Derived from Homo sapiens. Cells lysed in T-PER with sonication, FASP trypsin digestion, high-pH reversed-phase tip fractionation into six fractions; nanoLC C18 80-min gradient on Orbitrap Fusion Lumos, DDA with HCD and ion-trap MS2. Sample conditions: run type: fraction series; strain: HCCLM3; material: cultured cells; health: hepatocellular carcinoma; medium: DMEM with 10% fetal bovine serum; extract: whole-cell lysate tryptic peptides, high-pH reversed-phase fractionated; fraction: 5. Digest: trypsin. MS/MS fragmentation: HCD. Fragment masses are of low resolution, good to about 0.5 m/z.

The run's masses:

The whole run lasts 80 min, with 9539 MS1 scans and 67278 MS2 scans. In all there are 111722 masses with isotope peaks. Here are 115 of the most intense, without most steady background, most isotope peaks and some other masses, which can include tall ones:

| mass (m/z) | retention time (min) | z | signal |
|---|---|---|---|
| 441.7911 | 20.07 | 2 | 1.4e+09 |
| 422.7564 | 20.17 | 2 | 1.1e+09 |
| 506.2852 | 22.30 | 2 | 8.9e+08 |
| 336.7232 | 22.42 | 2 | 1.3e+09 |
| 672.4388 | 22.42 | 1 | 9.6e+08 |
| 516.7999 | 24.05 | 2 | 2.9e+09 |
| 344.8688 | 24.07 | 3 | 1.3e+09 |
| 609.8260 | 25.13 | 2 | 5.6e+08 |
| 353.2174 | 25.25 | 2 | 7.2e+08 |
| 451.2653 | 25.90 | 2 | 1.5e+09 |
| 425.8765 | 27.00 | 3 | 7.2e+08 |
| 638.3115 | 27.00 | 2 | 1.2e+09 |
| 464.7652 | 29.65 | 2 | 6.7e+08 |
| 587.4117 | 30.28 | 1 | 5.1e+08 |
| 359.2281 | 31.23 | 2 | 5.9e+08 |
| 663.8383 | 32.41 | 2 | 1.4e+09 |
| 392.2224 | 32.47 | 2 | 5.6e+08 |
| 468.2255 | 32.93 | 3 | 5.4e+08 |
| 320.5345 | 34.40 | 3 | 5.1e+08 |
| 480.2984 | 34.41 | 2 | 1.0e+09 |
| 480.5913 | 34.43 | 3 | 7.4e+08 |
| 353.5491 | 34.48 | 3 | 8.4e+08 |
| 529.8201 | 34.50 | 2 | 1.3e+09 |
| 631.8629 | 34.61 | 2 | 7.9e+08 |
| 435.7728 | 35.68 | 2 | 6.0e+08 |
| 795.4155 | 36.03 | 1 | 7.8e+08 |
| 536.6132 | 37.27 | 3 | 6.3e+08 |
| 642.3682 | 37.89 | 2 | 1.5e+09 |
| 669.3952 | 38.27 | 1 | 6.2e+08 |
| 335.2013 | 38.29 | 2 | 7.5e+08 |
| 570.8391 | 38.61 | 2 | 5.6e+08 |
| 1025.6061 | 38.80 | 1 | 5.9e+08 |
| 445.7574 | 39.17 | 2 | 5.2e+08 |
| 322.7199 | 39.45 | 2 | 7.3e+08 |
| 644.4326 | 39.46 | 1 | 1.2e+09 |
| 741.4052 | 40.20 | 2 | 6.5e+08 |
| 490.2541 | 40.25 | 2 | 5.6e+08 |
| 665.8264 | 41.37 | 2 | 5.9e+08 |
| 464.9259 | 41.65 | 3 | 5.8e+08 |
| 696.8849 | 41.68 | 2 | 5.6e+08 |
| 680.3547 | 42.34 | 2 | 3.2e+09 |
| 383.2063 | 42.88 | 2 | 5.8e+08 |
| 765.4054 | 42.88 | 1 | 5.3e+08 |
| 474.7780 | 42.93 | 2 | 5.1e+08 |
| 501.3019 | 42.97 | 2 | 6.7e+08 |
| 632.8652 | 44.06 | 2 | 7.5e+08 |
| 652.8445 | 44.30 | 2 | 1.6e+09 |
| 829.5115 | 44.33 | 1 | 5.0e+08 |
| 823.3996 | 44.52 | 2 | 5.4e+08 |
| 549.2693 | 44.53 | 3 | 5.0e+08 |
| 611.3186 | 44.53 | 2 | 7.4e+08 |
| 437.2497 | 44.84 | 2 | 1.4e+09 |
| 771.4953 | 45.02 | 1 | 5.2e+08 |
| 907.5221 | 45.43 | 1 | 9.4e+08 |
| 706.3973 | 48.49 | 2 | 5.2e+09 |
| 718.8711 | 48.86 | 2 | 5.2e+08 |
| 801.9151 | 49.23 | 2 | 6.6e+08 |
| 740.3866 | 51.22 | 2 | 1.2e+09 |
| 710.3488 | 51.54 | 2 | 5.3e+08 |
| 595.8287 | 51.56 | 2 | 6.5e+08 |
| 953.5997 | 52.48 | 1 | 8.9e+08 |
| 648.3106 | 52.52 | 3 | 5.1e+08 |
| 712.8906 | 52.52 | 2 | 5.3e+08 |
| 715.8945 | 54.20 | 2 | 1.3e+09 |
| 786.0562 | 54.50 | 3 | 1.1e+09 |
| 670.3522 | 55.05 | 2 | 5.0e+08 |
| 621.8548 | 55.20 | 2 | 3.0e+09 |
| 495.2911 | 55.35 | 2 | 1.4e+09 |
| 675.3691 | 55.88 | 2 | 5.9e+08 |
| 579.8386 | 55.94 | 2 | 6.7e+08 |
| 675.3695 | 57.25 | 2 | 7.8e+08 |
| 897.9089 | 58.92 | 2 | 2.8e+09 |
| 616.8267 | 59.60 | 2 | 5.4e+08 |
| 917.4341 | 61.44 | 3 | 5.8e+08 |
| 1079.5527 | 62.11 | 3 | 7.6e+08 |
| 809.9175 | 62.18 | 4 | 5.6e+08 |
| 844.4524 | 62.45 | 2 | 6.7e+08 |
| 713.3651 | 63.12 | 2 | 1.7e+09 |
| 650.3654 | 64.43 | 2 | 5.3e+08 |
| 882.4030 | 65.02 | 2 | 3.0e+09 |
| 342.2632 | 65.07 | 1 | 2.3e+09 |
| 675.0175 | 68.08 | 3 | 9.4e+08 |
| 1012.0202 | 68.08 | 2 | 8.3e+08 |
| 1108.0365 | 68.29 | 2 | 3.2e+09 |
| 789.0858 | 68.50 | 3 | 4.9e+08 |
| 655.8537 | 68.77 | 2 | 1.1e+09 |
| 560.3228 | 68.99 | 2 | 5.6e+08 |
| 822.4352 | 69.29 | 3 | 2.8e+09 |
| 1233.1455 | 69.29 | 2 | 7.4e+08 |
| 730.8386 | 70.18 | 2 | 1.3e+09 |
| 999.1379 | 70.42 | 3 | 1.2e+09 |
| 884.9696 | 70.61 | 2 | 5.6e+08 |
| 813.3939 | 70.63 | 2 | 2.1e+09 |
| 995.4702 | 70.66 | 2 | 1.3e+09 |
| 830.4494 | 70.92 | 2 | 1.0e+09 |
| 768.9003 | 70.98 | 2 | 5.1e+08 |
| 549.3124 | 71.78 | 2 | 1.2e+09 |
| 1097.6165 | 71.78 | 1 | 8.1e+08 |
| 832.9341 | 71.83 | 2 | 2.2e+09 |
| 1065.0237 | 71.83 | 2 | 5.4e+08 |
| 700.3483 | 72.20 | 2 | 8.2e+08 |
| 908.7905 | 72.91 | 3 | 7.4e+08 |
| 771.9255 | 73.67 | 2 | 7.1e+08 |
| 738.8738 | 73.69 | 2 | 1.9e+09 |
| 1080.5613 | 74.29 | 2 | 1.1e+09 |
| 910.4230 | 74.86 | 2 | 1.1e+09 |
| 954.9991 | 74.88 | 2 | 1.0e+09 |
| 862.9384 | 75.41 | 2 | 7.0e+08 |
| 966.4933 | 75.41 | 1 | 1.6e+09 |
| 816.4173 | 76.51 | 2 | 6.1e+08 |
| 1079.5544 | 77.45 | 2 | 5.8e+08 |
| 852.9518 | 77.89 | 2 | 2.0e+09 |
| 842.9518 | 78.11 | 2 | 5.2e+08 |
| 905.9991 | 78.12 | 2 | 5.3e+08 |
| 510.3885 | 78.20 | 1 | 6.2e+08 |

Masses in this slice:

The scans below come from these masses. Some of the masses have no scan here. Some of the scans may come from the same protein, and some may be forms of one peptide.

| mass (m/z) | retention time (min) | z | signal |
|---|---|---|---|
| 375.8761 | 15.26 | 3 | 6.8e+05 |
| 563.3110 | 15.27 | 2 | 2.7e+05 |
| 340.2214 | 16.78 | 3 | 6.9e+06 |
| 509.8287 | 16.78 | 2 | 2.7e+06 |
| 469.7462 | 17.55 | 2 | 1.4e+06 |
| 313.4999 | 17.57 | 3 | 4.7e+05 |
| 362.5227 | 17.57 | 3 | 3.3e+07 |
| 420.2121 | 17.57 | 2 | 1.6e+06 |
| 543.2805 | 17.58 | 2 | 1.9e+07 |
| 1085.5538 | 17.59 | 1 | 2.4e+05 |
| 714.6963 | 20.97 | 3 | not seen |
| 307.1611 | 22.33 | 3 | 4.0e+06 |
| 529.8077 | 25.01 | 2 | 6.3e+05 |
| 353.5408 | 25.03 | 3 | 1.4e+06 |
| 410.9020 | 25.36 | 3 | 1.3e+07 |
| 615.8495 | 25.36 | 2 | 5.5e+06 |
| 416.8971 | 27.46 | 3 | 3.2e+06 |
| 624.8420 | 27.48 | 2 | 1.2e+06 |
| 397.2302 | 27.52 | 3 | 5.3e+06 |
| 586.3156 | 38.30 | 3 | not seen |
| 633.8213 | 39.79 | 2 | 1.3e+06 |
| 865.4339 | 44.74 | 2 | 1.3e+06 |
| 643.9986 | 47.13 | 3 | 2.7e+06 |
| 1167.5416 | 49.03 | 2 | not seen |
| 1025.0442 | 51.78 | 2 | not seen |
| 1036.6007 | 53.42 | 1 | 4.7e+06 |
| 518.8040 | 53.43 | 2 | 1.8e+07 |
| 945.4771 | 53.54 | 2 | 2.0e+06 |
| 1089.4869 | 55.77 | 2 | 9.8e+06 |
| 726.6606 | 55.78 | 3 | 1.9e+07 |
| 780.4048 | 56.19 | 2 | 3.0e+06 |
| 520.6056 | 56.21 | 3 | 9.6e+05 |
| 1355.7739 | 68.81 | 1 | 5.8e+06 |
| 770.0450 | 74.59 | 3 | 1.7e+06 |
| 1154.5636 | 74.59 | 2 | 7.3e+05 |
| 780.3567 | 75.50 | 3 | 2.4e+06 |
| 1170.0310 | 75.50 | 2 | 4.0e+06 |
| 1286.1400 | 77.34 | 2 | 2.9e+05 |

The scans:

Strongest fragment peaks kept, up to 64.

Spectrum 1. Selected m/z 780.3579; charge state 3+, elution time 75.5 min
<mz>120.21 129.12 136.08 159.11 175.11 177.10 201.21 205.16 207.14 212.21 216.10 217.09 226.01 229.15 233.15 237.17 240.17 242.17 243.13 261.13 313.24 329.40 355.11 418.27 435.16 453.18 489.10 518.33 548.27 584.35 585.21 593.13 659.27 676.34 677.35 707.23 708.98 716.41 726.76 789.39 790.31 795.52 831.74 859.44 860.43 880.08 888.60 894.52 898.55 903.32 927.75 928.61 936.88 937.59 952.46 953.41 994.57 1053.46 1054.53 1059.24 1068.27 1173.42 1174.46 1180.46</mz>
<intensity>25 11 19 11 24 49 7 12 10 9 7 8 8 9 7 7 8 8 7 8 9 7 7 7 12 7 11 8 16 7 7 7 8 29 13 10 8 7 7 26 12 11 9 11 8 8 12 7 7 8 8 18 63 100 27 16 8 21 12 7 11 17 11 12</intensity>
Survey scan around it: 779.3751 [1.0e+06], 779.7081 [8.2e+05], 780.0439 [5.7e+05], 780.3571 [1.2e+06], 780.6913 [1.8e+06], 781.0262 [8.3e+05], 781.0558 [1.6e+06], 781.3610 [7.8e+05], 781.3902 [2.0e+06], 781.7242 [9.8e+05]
Annotation: 136.08 = immonium Y, 175.11 = y1, 177.10 = a2, 205.16 = b2, 435.16 = y3, 548.27 = y4, 659.27 = y5-NH3, 676.34 = y5, 677.35 = y5 iso1, 716.41 = y11^2, 789.39 = y6, 790.31 = y6 iso1, 888.60 = y14^2, 936.88 = y15^2, 952.46 = y7, 953.41 = y7 iso1, 994.57 = y16^2, 1053.46 = y8, 1054.53 = y8 iso1, 1068.27 = y17^2, 1173.42 = b10, 1174.46 = b10 iso1
Call: GFFDPNTEENLTYLQLMER and a sodium ion in place of a proton (+21.982 Da), position not fixed by the fragments (high, 90%)
Protein: Plectin (PLEC, Q15149)

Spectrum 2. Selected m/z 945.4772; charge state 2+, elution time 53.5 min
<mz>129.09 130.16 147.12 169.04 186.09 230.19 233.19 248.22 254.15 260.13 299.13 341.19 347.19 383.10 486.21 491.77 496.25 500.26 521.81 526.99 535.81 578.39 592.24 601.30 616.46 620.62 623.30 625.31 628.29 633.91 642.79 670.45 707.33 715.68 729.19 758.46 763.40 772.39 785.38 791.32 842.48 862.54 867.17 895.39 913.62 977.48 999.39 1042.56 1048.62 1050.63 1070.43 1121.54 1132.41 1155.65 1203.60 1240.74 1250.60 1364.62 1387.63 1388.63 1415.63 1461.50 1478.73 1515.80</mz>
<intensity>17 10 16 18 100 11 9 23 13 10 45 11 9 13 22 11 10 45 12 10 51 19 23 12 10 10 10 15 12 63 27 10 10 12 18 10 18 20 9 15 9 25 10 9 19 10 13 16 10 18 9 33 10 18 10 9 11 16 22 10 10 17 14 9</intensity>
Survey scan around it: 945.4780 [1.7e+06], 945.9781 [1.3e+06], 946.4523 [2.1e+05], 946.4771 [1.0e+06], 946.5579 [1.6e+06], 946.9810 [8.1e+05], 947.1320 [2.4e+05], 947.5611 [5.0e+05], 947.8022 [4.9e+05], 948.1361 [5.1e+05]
Annotation: 129.09 = y1-H2O, 147.12 = y1, 169.04 = b2-NH3, 186.09 = b2, 230.19 = y2-H2O, 248.22 = y2, 299.13 = b3, 347.19 = y3, 500.26 = b9^2, 535.81 = b10^2, 623.30 = b6-NH3, 633.91 = b12-H2O^2, 642.79 = b12^2, 707.33 = y6, 763.40 = a7, 772.39 = b14^2, 791.32 = b7, 862.54 = b8, 999.39 = b9, 1042.56 = a10, 1070.43 = b10, 1250.60 = y11, 1364.62 = y12, 1415.63 = b13, 1478.73 = y13
Call: ANLLNNEAHAITMQVTK plus a sodium ion in place of a proton (+21.982 Da), site not determined (high, 90%)
Protein: ATP-dependent DNA helicase Q1 (RECQL, P46063)

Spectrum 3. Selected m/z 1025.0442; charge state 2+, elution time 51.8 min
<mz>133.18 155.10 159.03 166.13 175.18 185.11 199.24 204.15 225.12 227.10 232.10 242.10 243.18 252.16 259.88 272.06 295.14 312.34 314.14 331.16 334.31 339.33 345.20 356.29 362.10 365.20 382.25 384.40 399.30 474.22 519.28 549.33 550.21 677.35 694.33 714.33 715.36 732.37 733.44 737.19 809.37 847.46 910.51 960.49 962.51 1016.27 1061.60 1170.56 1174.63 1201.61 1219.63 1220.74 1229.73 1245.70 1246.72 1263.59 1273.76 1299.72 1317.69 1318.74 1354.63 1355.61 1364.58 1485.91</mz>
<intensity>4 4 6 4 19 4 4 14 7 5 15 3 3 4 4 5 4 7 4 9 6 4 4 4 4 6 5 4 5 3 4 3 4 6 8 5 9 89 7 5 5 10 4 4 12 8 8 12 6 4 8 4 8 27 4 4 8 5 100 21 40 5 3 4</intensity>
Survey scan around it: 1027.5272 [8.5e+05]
Annotation: 175.18 = y1, 199.24 = a2, 227.10 = b2, 295.14 = y2-NH3, 312.34 = y2, 382.25 = y3-NH3, 399.30 = y3, 519.28 = y4-NH3, 549.33 = a5, 714.33 = y6-H2O, 715.36 = y6-NH3, 732.37 = y6, 847.46 = y7, 960.49 = y8, 1016.27 = parent-H2O^2, 1061.60 = a11, 1170.56 = y11-NH3, 1299.72 = b13-H2O, 1317.69 = b13, 1318.74 = b13 iso1, 1485.91 = a15
Call: LLEAQIATGGIIDPVHSHR and a sodium ion in place of a proton (+21.982 Da), position not fixed by the fragments (low, 40%)
Protein: Plectin (PLEC, Q15149) (or a close relative), if the peptide is right

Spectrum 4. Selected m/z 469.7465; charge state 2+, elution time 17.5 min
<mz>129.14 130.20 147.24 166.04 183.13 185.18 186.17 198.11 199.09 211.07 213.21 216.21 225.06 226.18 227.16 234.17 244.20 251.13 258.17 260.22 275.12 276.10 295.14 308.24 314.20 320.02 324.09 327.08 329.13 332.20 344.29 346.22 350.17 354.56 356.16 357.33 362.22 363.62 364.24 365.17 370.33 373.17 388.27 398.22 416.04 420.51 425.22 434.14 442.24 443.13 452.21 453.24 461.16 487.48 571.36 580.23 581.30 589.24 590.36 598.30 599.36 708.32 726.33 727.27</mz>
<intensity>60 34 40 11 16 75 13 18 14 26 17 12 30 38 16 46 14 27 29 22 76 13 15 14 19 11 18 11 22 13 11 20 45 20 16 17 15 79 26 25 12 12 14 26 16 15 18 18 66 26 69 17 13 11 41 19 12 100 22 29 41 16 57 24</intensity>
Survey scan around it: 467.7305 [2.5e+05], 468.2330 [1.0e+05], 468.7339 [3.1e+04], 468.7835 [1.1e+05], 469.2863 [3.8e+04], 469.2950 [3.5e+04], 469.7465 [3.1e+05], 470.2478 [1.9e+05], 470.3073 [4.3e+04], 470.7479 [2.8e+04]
Annotation: 129.14 = y1-H2O, 147.24 = y1, 185.18 = a2, 213.21 = b2, 234.17 = y2, 295.14 = y5^2, 332.20 = b3-H2O, 350.17 = b3, 363.62 = y6^2, 365.17 = y3, 452.21 = y4, 453.24 = y4 iso1, 589.24 = y5, 590.36 = y5 iso1, 708.32 = y6-H2O, 726.33 = y6, 727.27 = y6 iso1
Call: VIHHSMSK (very high, 99%)
Protein: ATP-dependent DNA helicase Q1 (RECQL, P46063)

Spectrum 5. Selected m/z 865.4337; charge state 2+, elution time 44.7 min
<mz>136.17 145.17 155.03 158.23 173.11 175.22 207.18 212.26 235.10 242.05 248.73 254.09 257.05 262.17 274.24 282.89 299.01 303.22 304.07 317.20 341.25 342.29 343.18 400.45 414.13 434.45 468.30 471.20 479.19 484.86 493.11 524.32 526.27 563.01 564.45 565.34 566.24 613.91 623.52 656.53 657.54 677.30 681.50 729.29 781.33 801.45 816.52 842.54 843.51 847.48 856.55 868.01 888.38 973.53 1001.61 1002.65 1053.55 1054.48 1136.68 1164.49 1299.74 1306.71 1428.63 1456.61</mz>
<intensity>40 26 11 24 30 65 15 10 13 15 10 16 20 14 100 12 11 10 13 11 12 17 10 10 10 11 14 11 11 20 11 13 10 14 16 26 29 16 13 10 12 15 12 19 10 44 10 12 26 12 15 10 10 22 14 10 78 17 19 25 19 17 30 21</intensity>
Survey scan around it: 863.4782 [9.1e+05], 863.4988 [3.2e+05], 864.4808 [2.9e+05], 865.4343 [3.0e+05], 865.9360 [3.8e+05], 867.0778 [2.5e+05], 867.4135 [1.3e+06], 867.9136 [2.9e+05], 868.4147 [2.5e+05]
Annotation: 136.17 = immonium Y, 145.17 = a2, 155.03 = b2-H2O, 173.11 = b2, 175.22 = y1, 242.05 = b3-H2O, 257.05 = y2-NH3, 274.24 = y2, 566.24 = y4, 677.30 = b6, 729.29 = y5, 842.54 = y6, 856.55 = parent-H2O^2, 888.38 = b8, 1001.61 = b9, 1002.65 = b9 iso1, 1053.55 = y8, 1054.48 = y8 iso1, 1164.49 = b10, 1306.71 = y10-NH3, 1456.61 = b12
Call: TASFNRPNLYYEVR (very high, 99%)
Protein: ATP-dependent DNA helicase Q1 (RECQL, P46063)

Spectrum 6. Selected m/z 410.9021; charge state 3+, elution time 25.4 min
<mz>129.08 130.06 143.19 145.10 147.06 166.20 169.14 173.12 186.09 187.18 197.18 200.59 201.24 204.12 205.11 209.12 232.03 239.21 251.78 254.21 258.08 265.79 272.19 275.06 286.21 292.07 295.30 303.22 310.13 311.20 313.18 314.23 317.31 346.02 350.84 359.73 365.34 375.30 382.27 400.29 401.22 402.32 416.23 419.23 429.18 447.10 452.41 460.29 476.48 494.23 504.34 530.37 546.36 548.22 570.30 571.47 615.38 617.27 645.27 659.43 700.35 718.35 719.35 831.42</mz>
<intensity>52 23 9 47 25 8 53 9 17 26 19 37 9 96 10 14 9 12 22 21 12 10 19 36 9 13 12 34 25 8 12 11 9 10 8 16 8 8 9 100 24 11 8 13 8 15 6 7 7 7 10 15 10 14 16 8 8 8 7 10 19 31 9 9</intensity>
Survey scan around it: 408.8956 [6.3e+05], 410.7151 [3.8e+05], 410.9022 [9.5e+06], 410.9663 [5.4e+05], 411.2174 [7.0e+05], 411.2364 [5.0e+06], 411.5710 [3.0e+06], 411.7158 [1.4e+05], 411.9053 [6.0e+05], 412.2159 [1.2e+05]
Annotation: 129.08 = y1-H2O, 145.10 = a2, 147.06 = y1, 173.12 = b2, 186.09 = y2-H2O, 200.59 = y4^2, 204.12 = y2, 275.06 = b5^2, 303.22 = y3, 310.13 = b3, 350.84 = b7-H2O^2, 359.73 = b7^2, 382.27 = y4-H2O, 400.29 = y4, 401.22 = y4 iso1, 416.23 = b8^2, 419.23 = a4, 429.18 = b4-H2O, 447.10 = b4, 452.41 = y9-H2O^2, 548.22 = b5, 570.30 = y6, 700.35 = b7-H2O, 718.35 = b7, 719.35 = b7 iso1, 831.42 = b8
Call: TAHHTLGLPVGK (very high, 99%)
Protein: NADH-cytochrome b5 reductase 1 (CYB5R1, Q9UHQ9)

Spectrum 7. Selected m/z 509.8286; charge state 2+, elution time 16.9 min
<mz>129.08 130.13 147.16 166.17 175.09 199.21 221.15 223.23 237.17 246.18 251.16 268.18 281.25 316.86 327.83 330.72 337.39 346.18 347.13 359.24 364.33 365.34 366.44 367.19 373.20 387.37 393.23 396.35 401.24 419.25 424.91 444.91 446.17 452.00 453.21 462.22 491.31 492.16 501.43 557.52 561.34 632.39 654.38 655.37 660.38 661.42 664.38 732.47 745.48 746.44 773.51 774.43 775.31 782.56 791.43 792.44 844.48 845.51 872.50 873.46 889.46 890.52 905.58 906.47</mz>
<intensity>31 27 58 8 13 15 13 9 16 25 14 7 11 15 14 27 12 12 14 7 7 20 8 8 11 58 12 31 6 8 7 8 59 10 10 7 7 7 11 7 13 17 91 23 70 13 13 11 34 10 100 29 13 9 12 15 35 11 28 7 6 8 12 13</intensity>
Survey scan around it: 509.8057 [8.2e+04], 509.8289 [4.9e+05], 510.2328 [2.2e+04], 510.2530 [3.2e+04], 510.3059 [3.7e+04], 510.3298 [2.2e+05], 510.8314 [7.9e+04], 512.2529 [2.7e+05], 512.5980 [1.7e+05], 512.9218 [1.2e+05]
Annotation: 129.08 = y1-H2O, 147.16 = y1, 237.17 = b2, 246.18 = y2, 359.24 = y3, 365.34 = a3, 387.37 = b7^2, 393.23 = b3, 462.22 = a4, 561.34 = b5, 632.39 = a6, 660.38 = b6, 661.42 = b6 iso1, 773.51 = b7, 774.43 = b7 iso1, 782.56 = y7, 872.50 = b8, 873.46 = b8 iso1
Call: VHRPAVLVK (high, 90%)
Protein: Dihydroorotate dehydrogenase (quinone), mitochondrial (DHODH, Q02127)

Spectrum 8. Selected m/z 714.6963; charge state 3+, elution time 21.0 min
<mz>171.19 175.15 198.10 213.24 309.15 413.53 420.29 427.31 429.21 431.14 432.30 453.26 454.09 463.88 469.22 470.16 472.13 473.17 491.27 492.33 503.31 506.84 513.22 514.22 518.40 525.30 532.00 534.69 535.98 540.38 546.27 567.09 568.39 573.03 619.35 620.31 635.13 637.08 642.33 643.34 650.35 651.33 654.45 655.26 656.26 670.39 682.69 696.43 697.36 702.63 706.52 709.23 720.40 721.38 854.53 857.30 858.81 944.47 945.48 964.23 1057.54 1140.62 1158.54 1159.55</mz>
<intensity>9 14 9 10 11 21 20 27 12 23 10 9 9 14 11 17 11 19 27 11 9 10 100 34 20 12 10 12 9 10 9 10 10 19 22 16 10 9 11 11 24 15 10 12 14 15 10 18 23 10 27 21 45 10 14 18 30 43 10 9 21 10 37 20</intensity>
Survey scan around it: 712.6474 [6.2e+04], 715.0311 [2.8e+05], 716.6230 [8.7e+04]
Annotation: 175.15 = y1, 198.10 = b2-H2O, 420.29 = y4, 429.21 = y8^2 or b12^3, 491.27 = y5, 492.33 = y5 iso1, 546.27 = b5-NH3, 619.35 = y6, 643.34 = b12^2 or y18^3, 720.40 = y7, 721.38 = y7 iso1, 857.30 = y8, 944.47 = y9, 945.48 = y9 iso1, 964.23 = y18^2, 1057.54 = y10, 1158.54 = y11, 1159.55 = y11 iso1
Call: QSPLHGNHITISHTQATGSR (very high, 99%)
Protein: Glucocorticoid-induced transcript 1 protein (GLCCI1, Q86VQ1)

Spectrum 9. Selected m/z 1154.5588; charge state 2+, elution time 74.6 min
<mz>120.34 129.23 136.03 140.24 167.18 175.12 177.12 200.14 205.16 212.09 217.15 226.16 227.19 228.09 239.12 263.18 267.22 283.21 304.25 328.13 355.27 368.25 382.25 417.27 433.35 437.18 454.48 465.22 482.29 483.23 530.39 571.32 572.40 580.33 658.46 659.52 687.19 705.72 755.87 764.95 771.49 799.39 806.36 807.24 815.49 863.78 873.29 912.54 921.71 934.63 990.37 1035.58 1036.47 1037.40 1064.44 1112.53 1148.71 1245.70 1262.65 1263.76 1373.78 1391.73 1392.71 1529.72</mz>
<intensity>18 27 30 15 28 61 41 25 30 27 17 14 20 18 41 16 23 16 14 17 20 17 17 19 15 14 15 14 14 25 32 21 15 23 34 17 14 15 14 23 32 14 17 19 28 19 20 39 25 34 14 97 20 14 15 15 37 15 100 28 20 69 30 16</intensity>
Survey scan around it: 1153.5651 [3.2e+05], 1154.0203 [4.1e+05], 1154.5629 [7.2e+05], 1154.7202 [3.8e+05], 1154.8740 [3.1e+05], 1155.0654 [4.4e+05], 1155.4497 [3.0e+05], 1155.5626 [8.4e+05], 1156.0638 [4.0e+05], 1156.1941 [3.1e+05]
Annotation: 136.03 = immonium Y, 175.12 = y1, 177.12 = a2, 205.16 = b2, 304.25 = y2, 417.27 = y3, 530.39 = y4, 658.46 = y5, 659.52 = y5 iso1, 764.95 = y12^2, 771.49 = y6, 815.49 = y13^2, 912.54 = y15-H2O^2, 921.71 = y15^2, 934.63 = y7, 1035.58 = y8, 1036.47 = y8 iso1, 1148.71 = y9, 1245.70 = y10-NH3, 1262.65 = y10, 1263.76 = y10 iso1, 1373.78 = y11-H2O, 1391.73 = y11, 1392.71 = y11 iso1
Call: GFFDPN(+0.98)THENLTYLQLLER (high, 85%); alternatively GFFDPNTHEN(+0.98)LTYLQLLER (very low, 10%)
Same sequence; the site is what is uncertain.
Protein: Plectin (PLEC, Q15149) (or a close relative)

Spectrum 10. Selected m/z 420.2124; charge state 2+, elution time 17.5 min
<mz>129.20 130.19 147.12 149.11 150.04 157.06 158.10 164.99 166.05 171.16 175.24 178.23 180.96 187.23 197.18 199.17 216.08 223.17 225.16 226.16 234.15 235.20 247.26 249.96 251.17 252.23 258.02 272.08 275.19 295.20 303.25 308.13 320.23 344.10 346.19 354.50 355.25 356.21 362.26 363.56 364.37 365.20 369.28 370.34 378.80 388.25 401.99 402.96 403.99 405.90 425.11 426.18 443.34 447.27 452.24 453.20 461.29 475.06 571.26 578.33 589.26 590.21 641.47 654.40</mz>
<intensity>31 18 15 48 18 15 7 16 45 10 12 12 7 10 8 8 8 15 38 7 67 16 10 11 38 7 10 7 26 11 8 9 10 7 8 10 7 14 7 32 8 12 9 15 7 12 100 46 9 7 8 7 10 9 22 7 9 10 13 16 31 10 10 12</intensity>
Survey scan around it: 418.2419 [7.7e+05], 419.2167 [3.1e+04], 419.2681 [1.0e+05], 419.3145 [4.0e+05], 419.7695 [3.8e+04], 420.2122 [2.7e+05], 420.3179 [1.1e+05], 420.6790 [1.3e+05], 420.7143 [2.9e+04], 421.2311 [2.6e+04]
Relative to scan 4, the neutral mass is about 99.07 Da lighter. The two peak together, so the shorter may have broken off the longer in the ion source. Shared peaks include that scan's y1, y2, y3, y4, y5 and y6^2. Shifted by that mass: scan 4's b3 to 251.17 (b2 here).
Annotation: 129.20 = y1-H2O, 147.12 = y1, 216.08 = y2-H2O, 223.17 = a2, 234.15 = y2, 251.17 = b2, 363.56 = y6^2, 365.20 = y3, 388.25 = b3, 452.24 = y4, 453.20 = y4 iso1, 571.26 = y5-H2O, 589.26 = y5, 590.21 = y5 iso1
Call: IHHSMSK (very high, 99%)
Protein: ATP-dependent DNA helicase Q1 (RECQL, P46063)

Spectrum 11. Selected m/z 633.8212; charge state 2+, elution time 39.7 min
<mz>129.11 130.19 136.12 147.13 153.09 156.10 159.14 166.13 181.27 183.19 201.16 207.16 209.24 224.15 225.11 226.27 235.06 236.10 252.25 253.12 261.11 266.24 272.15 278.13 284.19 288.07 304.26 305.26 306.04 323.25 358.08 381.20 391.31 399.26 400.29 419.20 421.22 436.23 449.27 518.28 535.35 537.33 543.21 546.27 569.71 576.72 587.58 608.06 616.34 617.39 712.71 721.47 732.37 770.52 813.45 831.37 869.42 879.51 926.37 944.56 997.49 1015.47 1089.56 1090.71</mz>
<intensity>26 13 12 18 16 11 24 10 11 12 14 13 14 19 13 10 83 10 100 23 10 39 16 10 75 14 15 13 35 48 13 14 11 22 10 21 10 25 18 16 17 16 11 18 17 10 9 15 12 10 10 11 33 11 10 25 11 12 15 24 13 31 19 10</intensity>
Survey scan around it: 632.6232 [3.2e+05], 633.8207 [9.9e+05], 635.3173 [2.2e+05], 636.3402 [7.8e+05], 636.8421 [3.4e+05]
Annotation: 129.11 = y1-H2O, 147.13 = y1, 159.14 = immonium W, 224.15 = a2, 235.06 = b2-NH3, 252.25 = b2, 266.24 = y2-H2O, 284.19 = y2, 306.04 = b3-NH3, 323.25 = b3, 381.20 = y3-H2O, 399.26 = y3, 419.20 = b4-NH3, 436.23 = b4, 518.28 = b5-NH3, 535.35 = b5, 546.27 = y4, 721.47 = b6, 732.37 = y5, 813.45 = y6-H2O, 831.37 = y6, 944.56 = y7, 1015.47 = y8
Call: NHALVWFDHK (very high, 99%)
Protein: Sarcolemmal membrane-associated protein (SLMAP, Q14BN4)

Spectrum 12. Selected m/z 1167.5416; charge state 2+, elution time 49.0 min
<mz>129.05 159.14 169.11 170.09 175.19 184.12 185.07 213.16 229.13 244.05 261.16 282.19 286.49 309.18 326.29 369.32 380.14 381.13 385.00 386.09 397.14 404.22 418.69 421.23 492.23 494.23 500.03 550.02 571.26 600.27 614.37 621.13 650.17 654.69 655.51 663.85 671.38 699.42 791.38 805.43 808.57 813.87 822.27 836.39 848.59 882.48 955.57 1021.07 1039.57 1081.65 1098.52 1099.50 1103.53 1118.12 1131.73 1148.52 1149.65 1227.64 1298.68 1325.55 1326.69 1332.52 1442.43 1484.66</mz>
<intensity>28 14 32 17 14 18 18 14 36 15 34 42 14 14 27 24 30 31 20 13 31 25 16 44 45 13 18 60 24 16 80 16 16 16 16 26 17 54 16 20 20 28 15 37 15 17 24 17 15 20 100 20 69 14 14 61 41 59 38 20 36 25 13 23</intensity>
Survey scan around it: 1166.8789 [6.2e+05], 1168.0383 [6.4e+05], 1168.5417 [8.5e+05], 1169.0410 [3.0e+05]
Annotation: 129.05 = a1 or y1-H2O, 159.14 = immonium W, 244.05 = y2-NH3, 261.16 = y2, 369.32 = b3, 404.22 = y3-NH3, 421.23 = y3, 492.23 = y4, 550.02 = b9^2, 571.26 = b5, 614.37 = b10^2, 621.13 = y5, 663.85 = b11^2, 671.38 = a6, 699.42 = b6, 808.57 = a7, 813.87 = b13^2, 822.27 = y7, 836.39 = b7, 882.48 = y14^2, 955.57 = a8, 1098.52 = b9, 1099.50 = b9 iso1, 1227.64 = b10, 1326.69 = b11
Call: RVLMAQHFDEVWNSEAC(+57.02)NK (very high, 99%)
Protein: ATP-dependent DNA helicase Q1 (RECQL, P46063)

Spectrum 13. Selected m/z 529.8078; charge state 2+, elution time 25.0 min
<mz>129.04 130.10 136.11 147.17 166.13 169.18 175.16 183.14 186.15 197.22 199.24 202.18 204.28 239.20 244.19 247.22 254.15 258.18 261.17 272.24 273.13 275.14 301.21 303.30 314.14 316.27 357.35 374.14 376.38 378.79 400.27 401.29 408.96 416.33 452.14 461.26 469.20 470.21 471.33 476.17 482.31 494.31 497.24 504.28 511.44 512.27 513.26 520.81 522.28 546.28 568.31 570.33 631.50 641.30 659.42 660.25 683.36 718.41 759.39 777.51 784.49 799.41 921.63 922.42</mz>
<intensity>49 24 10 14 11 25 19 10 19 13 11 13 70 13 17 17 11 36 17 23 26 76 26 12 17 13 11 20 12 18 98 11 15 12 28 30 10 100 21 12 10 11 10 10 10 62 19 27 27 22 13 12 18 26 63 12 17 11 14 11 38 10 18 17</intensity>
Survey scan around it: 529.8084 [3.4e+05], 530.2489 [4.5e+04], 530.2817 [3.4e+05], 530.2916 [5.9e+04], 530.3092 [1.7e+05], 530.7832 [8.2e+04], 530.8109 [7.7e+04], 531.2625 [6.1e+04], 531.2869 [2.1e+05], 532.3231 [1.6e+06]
Relative to scan 6, the neutral mass is about 172.08 Da lighter. Recurring here: that scan's y1, y2, y3, y4 and y6. Shifted by that mass: that scan's b4 to 275.14 (b2 here), b7 to 546.28 (b5 here), b8 to 659.42 (b6 here).
Annotation: 129.04 = y1-H2O, 147.17 = y1, 186.15 = y2-H2O, 204.28 = y2, 247.22 = a2, 275.14 = b2, 303.30 = y3, 400.27 = y4, 401.29 = y4 iso1, 461.26 = y9^2 or a4, 520.81 = parent-H2O^2, 546.28 = b5, 570.33 = y6, 641.30 = b6-H2O, 659.42 = b6, 660.25 = b6 iso1, 683.36 = y7, 784.49 = y8, 921.63 = y9
Call: HHTLGLPVGK (very high, 99%)
Protein: NADH-cytochrome b5 reductase 1 (CYB5R1, Q9UHQ9)

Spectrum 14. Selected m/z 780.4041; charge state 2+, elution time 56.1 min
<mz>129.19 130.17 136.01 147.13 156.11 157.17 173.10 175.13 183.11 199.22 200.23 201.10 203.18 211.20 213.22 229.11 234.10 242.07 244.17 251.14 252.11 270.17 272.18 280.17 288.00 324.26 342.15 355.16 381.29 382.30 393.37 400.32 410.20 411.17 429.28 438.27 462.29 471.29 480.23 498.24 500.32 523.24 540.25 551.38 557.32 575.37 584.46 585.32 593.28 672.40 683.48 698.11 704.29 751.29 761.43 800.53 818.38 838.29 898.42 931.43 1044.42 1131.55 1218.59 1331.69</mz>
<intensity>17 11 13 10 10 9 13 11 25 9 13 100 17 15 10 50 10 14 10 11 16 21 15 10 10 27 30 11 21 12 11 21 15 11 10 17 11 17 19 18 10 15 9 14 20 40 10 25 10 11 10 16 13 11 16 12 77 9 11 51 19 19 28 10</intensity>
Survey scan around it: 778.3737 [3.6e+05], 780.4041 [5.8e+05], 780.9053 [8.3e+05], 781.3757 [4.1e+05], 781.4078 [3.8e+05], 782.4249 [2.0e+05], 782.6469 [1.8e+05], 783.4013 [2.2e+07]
Annotation: 147.13 = y1, 201.10 = a2, 229.11 = b2, 234.10 = y2, 324.26 = b3-H2O, 342.15 = b3, 381.29 = y3 or y7^2, 429.28 = b4, 498.24 = b5-H2O, 557.32 = y5-H2O or y11-H2O^2, 575.37 = y5, 704.29 = y6, 761.43 = y7, 818.38 = y8, 931.43 = y9, 1044.42 = y10, 1131.55 = y11, 1218.59 = y12, 1331.69 = y13
Call: EVLSSLLGGEGHFSK (very high, 99%)
Protein: FAST kinase domain-containing protein 2, mitochondrial (FASTKD2, Q9NYY8)

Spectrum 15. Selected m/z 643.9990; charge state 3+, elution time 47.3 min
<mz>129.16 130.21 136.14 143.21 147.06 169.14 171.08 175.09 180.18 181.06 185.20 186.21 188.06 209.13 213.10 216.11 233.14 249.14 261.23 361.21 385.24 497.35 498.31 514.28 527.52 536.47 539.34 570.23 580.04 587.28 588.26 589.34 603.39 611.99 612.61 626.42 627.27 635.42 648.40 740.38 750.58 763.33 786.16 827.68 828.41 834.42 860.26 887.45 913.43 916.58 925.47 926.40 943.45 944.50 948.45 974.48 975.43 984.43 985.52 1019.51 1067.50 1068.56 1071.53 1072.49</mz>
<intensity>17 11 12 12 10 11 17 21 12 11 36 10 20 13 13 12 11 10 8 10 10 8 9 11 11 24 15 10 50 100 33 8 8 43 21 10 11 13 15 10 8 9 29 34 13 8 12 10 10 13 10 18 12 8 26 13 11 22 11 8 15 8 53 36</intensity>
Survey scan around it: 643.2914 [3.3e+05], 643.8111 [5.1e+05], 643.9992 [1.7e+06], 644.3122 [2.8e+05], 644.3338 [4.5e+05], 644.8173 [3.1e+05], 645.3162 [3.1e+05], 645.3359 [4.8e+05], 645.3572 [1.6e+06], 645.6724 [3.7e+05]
Annotation: none
Call: no confident match

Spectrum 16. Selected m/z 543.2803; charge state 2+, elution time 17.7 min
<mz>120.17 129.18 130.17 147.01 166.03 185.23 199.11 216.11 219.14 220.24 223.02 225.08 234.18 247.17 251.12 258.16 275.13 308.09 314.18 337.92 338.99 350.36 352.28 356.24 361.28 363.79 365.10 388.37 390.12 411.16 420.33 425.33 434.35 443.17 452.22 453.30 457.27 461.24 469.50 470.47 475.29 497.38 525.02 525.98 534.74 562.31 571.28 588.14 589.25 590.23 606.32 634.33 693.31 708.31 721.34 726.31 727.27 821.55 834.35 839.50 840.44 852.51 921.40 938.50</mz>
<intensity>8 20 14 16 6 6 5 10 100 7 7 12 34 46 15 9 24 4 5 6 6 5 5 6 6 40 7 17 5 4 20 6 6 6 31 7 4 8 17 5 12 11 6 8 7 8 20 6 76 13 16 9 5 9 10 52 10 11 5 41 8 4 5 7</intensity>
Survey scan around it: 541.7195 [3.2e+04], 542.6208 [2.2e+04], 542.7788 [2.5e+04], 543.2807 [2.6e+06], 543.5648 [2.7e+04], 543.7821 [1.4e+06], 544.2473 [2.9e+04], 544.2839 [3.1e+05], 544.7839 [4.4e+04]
Compared with scan 4, the neutral mass is about 147.07 Da heavier. The two peak together, so the shorter may have broken off the longer in the ion source. Recurring here: that scan's y1, y2, y3, y4, y5, y6 and y6^2. Moved by the same mass: that scan's b3 to 497.38 (b4 here).
Annotation: 129.18 = y1-H2O, 147.01 = y1, 216.11 = y2-H2O, 219.14 = a2, 234.18 = y2, 247.17 = b2, 363.79 = y6^2, 365.10 = y3, 420.33 = y7^2, 452.22 = y4, 453.30 = y4 iso1, 497.38 = b4, 571.28 = y5-H2O, 589.25 = y5, 590.23 = y5 iso1, 606.32 = a5, 634.33 = b5, 708.31 = y6-H2O, 721.34 = b6, 726.31 = y6, 727.27 = y6 iso1, 834.35 = b7-H2O, 839.50 = y7, 840.44 = y7 iso1, 852.51 = b7, 938.50 = y8
Call: FVIHHSMSK (very high, 99%)
Protein: ATP-dependent DNA helicase Q1 (RECQL, P46063)

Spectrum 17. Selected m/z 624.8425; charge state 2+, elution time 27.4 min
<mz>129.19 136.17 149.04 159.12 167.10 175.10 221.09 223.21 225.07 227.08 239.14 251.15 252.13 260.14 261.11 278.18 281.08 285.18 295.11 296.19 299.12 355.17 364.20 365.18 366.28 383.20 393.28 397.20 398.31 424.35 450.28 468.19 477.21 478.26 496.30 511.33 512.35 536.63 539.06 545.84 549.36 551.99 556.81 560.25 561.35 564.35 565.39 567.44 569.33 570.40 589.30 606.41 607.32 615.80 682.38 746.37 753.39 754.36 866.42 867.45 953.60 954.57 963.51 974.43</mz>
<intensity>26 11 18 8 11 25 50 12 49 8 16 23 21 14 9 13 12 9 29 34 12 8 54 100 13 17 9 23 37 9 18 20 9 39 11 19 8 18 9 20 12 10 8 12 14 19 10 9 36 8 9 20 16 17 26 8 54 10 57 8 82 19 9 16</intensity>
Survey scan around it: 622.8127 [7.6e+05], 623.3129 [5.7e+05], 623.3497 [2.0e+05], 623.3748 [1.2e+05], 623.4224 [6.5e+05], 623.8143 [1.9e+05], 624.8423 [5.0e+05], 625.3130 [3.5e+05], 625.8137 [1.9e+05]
Annotation: 159.12 = b2, 175.10 = y1, 278.18 = b3-H2O, 295.11 = y2-NH3, 296.19 = b3, 355.17 = a4, 365.18 = b4-H2O, 366.28 = b4-H2O iso1, 383.20 = b4, 468.19 = a5 or y9-H2O^2, 478.26 = b5-H2O, 496.30 = b5, 545.84 = y10^2, 549.36 = b6-H2O, 569.33 = y5, 570.40 = y5 iso1, 615.80 = parent-H2O^2, 682.38 = y6, 753.39 = y7, 754.36 = y7 iso1, 866.42 = y8, 867.45 = y8 iso1, 953.60 = y9, 954.57 = y9 iso1
Call: TGHSLALGSLHR (very high, 99%)
Protein: HEAT repeat-containing protein 5A (HEATR5A, Q86XA9)

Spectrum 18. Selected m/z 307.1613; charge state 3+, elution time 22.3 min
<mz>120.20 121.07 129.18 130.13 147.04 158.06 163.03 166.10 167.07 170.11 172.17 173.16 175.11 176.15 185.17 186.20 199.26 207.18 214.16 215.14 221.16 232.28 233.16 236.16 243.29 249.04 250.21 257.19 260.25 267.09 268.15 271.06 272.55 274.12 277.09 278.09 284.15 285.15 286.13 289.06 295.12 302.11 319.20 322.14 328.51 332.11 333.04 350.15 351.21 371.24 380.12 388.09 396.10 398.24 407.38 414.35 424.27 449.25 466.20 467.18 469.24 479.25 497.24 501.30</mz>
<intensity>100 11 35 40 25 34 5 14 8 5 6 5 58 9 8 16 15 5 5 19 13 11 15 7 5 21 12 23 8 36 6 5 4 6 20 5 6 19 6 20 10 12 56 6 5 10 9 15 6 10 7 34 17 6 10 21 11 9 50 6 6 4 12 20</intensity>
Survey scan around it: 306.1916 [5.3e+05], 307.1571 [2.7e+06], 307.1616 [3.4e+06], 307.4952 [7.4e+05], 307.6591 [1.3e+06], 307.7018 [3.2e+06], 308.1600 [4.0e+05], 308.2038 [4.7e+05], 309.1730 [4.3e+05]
Annotation: none
Call: none found

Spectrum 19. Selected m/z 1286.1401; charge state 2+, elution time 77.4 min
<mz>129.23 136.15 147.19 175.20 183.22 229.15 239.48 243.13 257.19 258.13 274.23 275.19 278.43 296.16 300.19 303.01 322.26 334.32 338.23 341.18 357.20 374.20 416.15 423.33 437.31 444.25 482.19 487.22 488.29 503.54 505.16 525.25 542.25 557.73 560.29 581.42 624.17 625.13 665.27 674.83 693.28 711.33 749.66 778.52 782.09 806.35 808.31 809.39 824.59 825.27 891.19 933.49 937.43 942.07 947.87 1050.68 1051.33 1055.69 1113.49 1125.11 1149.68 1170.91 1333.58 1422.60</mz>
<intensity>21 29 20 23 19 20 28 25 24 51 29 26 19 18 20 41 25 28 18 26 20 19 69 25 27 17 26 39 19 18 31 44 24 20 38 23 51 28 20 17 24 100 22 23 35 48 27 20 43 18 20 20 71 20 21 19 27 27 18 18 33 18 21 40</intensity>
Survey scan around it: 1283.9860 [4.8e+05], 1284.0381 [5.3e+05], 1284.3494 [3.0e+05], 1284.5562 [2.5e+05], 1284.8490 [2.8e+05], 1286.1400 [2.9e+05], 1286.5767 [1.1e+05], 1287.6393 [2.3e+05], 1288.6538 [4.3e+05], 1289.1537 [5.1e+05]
Annotation: 136.15 = immonium Y, 147.19 = y1, 257.19 = y2-H2O, 258.13 = y2-NH3, 303.01 = b2, 357.20 = y3-NH3, 374.20 = y3, 416.15 = b3, 487.22 = b4, 542.25 = y5-H2O, 560.29 = y5, 624.17 = b5, 693.28 = b6-H2O, 711.33 = b6, 806.35 = b7-H2O, 824.59 = b7, 937.43 = b8, 1050.68 = b9, 1149.68 = y10, 1422.60 = b12
Call: (+42.01)-MELAHSLLLNEEAYNQLGEVQK (very high, 99%)
Protein: HEAT repeat-containing protein 5A (HEATR5A, Q86XA9)

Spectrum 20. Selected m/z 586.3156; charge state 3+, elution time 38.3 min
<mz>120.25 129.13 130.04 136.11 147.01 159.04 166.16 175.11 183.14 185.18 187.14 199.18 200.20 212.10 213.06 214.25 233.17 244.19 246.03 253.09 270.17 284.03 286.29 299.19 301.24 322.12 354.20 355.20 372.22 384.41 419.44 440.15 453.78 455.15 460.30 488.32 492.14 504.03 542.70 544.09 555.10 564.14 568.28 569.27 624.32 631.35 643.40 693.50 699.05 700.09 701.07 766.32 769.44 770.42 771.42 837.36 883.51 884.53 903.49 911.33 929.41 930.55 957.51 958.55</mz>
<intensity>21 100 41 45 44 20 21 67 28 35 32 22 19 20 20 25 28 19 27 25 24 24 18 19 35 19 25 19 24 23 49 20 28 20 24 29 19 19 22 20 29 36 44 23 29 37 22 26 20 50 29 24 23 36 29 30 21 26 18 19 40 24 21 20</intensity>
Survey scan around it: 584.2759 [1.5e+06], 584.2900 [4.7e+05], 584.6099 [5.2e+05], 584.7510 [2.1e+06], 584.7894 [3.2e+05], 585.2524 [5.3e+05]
Annotation: 129.13 = b2^2 or y1-H2O, 147.01 = y1, 244.19 = y4^2, 246.03 = y2, 354.20 = b3-H2O, 372.22 = b3, 544.09 = y5, 564.14 = b9^2, 631.35 = y6, 693.50 = y12^2, 700.09 = b12^2
Call: KKDPIEMFHSGQLVK (very high, 99%)
Protein: tRNA-dihydrouridine(20a/20b) synthase [NAD(P)+]-like (DUS4L, O95620)

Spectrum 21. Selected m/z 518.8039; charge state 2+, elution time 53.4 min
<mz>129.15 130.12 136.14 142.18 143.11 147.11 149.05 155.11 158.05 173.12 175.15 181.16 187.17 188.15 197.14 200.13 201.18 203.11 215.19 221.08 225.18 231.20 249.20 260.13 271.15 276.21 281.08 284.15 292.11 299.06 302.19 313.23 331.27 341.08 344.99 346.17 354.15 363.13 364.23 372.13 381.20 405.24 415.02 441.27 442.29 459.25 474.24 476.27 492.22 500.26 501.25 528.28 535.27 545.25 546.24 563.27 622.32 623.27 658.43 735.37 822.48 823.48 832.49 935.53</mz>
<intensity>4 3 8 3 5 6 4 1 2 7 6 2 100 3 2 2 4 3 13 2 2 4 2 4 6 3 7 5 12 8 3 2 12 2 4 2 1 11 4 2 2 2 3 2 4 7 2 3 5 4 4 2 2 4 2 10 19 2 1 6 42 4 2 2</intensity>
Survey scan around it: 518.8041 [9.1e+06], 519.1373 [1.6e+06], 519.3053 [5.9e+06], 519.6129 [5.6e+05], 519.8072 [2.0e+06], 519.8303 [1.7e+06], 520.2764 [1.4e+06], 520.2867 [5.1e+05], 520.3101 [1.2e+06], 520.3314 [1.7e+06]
Annotation: 129.15 = y1-H2O, 136.14 = immonium Y, 147.11 = y1, 187.17 = a2, 197.14 = b2-H2O, 215.19 = b2, 260.13 = y2, 284.15 = b3-H2O, 302.19 = b3, 313.23 = y3-H2O, 331.27 = y3, 441.27 = y4-H2O, 442.29 = y4-NH3, 459.25 = y4, 622.32 = y5, 623.27 = y5 iso1, 735.37 = y6, 822.48 = y7, 823.48 = y7 iso1
Call: TLSIYQALK (very high, 99%)
Protein: Plectin (PLEC, Q15149)

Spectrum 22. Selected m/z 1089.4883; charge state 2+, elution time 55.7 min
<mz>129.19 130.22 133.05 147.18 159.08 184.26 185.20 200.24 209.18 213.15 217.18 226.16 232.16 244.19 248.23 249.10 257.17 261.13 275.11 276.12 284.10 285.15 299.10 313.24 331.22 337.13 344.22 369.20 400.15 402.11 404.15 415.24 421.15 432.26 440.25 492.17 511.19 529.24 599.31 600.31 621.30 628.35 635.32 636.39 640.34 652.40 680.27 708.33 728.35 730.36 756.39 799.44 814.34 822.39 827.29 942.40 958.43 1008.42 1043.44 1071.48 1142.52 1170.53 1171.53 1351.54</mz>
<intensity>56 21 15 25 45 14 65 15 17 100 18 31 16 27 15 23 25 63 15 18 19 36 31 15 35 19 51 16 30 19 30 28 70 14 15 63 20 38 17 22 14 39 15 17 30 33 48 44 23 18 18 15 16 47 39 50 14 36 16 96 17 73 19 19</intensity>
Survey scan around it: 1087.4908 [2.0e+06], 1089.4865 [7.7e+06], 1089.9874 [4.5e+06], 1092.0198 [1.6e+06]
Relative to scan 12, this peptide measures about 156.11 Da lighter. Shared peaks include scan 12's y2, y3, y4, y5 and y7. Shifted by that mass: scan 12's b3 to 213.15 (b2 here), b5 to 415.24 (b4 here), b7 to 680.27 (b6 here), b9 to 942.40 (b8 here), b10 to 1071.48 (b9 here).
Annotation: 147.18 = y1, 159.08 = immonium W, 185.20 = a2, 213.15 = b2, 244.19 = y2-NH3, 261.13 = y2, 344.22 = b3, 404.15 = y3-NH3, 415.24 = b4, 421.15 = y3, 492.17 = y4, 621.30 = y5, 680.27 = b6, 708.33 = y6, 799.44 = a7, 822.39 = y7, 827.29 = b7, 942.40 = b8, 1008.42 = y8, 1043.44 = a9, 1071.48 = b9, 1142.52 = a10, 1170.53 = b10, 1171.53 = b10 iso1, 1351.54 = y11
Call: VLMAQHFDEVWNSEAC(+57.02)NK (very high, 99%)
Protein: ATP-dependent DNA helicase Q1 (RECQL, P46063)

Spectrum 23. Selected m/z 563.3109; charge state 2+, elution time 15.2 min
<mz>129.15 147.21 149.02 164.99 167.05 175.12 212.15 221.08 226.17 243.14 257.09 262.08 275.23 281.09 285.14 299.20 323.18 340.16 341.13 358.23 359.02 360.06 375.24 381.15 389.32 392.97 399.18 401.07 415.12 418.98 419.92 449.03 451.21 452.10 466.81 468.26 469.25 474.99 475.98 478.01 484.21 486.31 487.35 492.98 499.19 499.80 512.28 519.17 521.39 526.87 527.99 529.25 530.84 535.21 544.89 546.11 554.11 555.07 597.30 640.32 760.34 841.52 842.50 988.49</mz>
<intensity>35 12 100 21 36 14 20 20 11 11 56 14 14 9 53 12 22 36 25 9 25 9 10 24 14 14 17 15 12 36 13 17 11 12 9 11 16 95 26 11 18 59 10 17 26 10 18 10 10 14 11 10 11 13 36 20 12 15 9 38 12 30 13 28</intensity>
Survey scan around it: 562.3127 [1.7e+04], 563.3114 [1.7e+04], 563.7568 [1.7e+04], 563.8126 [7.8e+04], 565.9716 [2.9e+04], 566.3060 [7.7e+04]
Annotation: 129.15 = y1-H2O, 147.21 = y1, 257.09 = a2, 275.23 = y2, 285.14 = b2, 381.15 = b3-H2O, 389.32 = y3, 399.18 = b3, 469.25 = y4-NH3, 486.31 = y4, 487.35 = y4 iso1, 512.28 = b4, 597.30 = y5-NH3, 640.32 = b5, 841.52 = y7, 842.50 = y7 iso1, 988.49 = y8
Call: HFNIQPNKK (very high, 99%)
Protein: NADH-cytochrome b5 reductase 1 (CYB5R1, Q9UHQ9)

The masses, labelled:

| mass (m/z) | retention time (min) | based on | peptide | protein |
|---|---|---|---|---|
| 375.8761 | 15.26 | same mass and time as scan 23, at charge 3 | HFNIQPNKK | CYB5R1 |
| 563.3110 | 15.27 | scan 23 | HFNIQPNKK | CYB5R1 |
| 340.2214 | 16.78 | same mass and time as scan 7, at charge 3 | VHRPAVLVK | DHODH |
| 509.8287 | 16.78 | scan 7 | VHRPAVLVK | DHODH |
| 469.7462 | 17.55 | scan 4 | VIHHSMSK | RECQL |
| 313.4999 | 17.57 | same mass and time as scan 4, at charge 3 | VIHHSMSK | RECQL |
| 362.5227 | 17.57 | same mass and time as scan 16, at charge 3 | FVIHHSMSK | RECQL |
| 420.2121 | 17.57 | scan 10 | IHHSMSK | RECQL |
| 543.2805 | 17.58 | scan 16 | FVIHHSMSK | RECQL |
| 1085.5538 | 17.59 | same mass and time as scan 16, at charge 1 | FVIHHSMSK | RECQL |
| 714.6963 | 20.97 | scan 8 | QSPLHGNHITISHTQATGSR | GLCCI1 |
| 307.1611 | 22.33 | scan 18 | unlabelled | - |
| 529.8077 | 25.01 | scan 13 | HHTLGLPVGK | CYB5R1 |
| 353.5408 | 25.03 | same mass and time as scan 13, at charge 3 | HHTLGLPVGK | CYB5R1 |
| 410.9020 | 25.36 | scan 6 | TAHHTLGLPVGK | CYB5R1 |
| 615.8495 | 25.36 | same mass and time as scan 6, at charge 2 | TAHHTLGLPVGK | CYB5R1 |
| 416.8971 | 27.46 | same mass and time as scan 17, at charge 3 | TGHSLALGSLHR | HEATR5A |
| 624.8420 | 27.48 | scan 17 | TGHSLALGSLHR | HEATR5A |
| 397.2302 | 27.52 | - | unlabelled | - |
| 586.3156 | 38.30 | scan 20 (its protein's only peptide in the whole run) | KKDPIEMFHSGQLVK | DUS4L (rests on one peptide) |
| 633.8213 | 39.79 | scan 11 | NHALVWFDHK | SLMAP |
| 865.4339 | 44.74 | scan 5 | TASFNRPNLYYEVR | RECQL |
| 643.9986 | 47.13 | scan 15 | unlabelled | - |
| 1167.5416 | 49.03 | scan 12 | RVLMAQHFDEVWNSEAC(+57.02)NK | RECQL |
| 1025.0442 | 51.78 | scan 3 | LLEAQIATGGIIDPVHSHR, carrying a sodium ion in place of a proton (+21.982 Da) at an undetermined site (only a guess) | PLEC (or a close relative), if the peptide is right |
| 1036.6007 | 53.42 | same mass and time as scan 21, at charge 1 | TLSIYQALK | PLEC |
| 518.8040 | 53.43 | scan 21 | TLSIYQALK | PLEC |
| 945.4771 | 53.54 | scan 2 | ANLLNNEAHAITMQVTK plus a sodium ion in place of a proton (+21.982 Da), site not determined | RECQL |
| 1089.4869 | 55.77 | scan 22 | VLMAQHFDEVWNSEAC(+57.02)NK | RECQL |
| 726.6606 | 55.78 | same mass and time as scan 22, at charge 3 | VLMAQHFDEVWNSEAC(+57.02)NK | RECQL |
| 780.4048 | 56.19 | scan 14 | EVLSSLLGGEGHFSK | FASTKD2 |
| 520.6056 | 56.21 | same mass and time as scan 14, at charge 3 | EVLSSLLGGEGHFSK | FASTKD2 |
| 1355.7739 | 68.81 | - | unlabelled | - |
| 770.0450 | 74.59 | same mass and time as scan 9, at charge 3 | GFFDPN(+0.98)THENLTYLQLLER (site uncertain) | PLEC (or a close relative) |
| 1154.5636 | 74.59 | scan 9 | GFFDPN(+0.98)THENLTYLQLLER (site uncertain) | PLEC (or a close relative) |
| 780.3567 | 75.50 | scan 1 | GFFDPNTEENLTYLQLMER plus a sodium ion in place of a proton (+21.982 Da), site not determined | PLEC |
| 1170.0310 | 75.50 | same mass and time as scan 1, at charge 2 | GFFDPNTEENLTYLQLMER + a sodium ion in place of a proton (+21.982 Da) (site open) | PLEC |
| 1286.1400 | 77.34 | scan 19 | (+42.01)-MELAHSLLLNEEAYNQLGEVQK | HEATR5A |

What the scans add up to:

- Scans 1, 9 and 21: 3 peptides of Plectin (PLEC, Q15149). These scans cover residues 2989-3007, 3840-3848 and 4226-4244 of its 4684 residues. 1 of the peptides could also come from a close relative. Scan 3 may belong here too.
- Scans 2, 4, 5, 10, 12, 16 and 22: 7 peptides of ATP-dependent DNA helicase Q1 (RECQL, P46063). These scans cover residues 278-291, 385-393, 455-473 and 576-592 of its 649 residues.
- Scans 6, 13 and 23: 3 peptides of NADH-cytochrome b5 reductase 1 (CYB5R1, Q9UHQ9). These scans cover residues 70-81 and 160-168 of its 305 residues.
- Scans 17 and 19: 2 peptides of HEAT repeat-containing protein 5A (HEATR5A, Q86XA9). These scans cover residues 1-22 and 908-919 of its 2040 residues.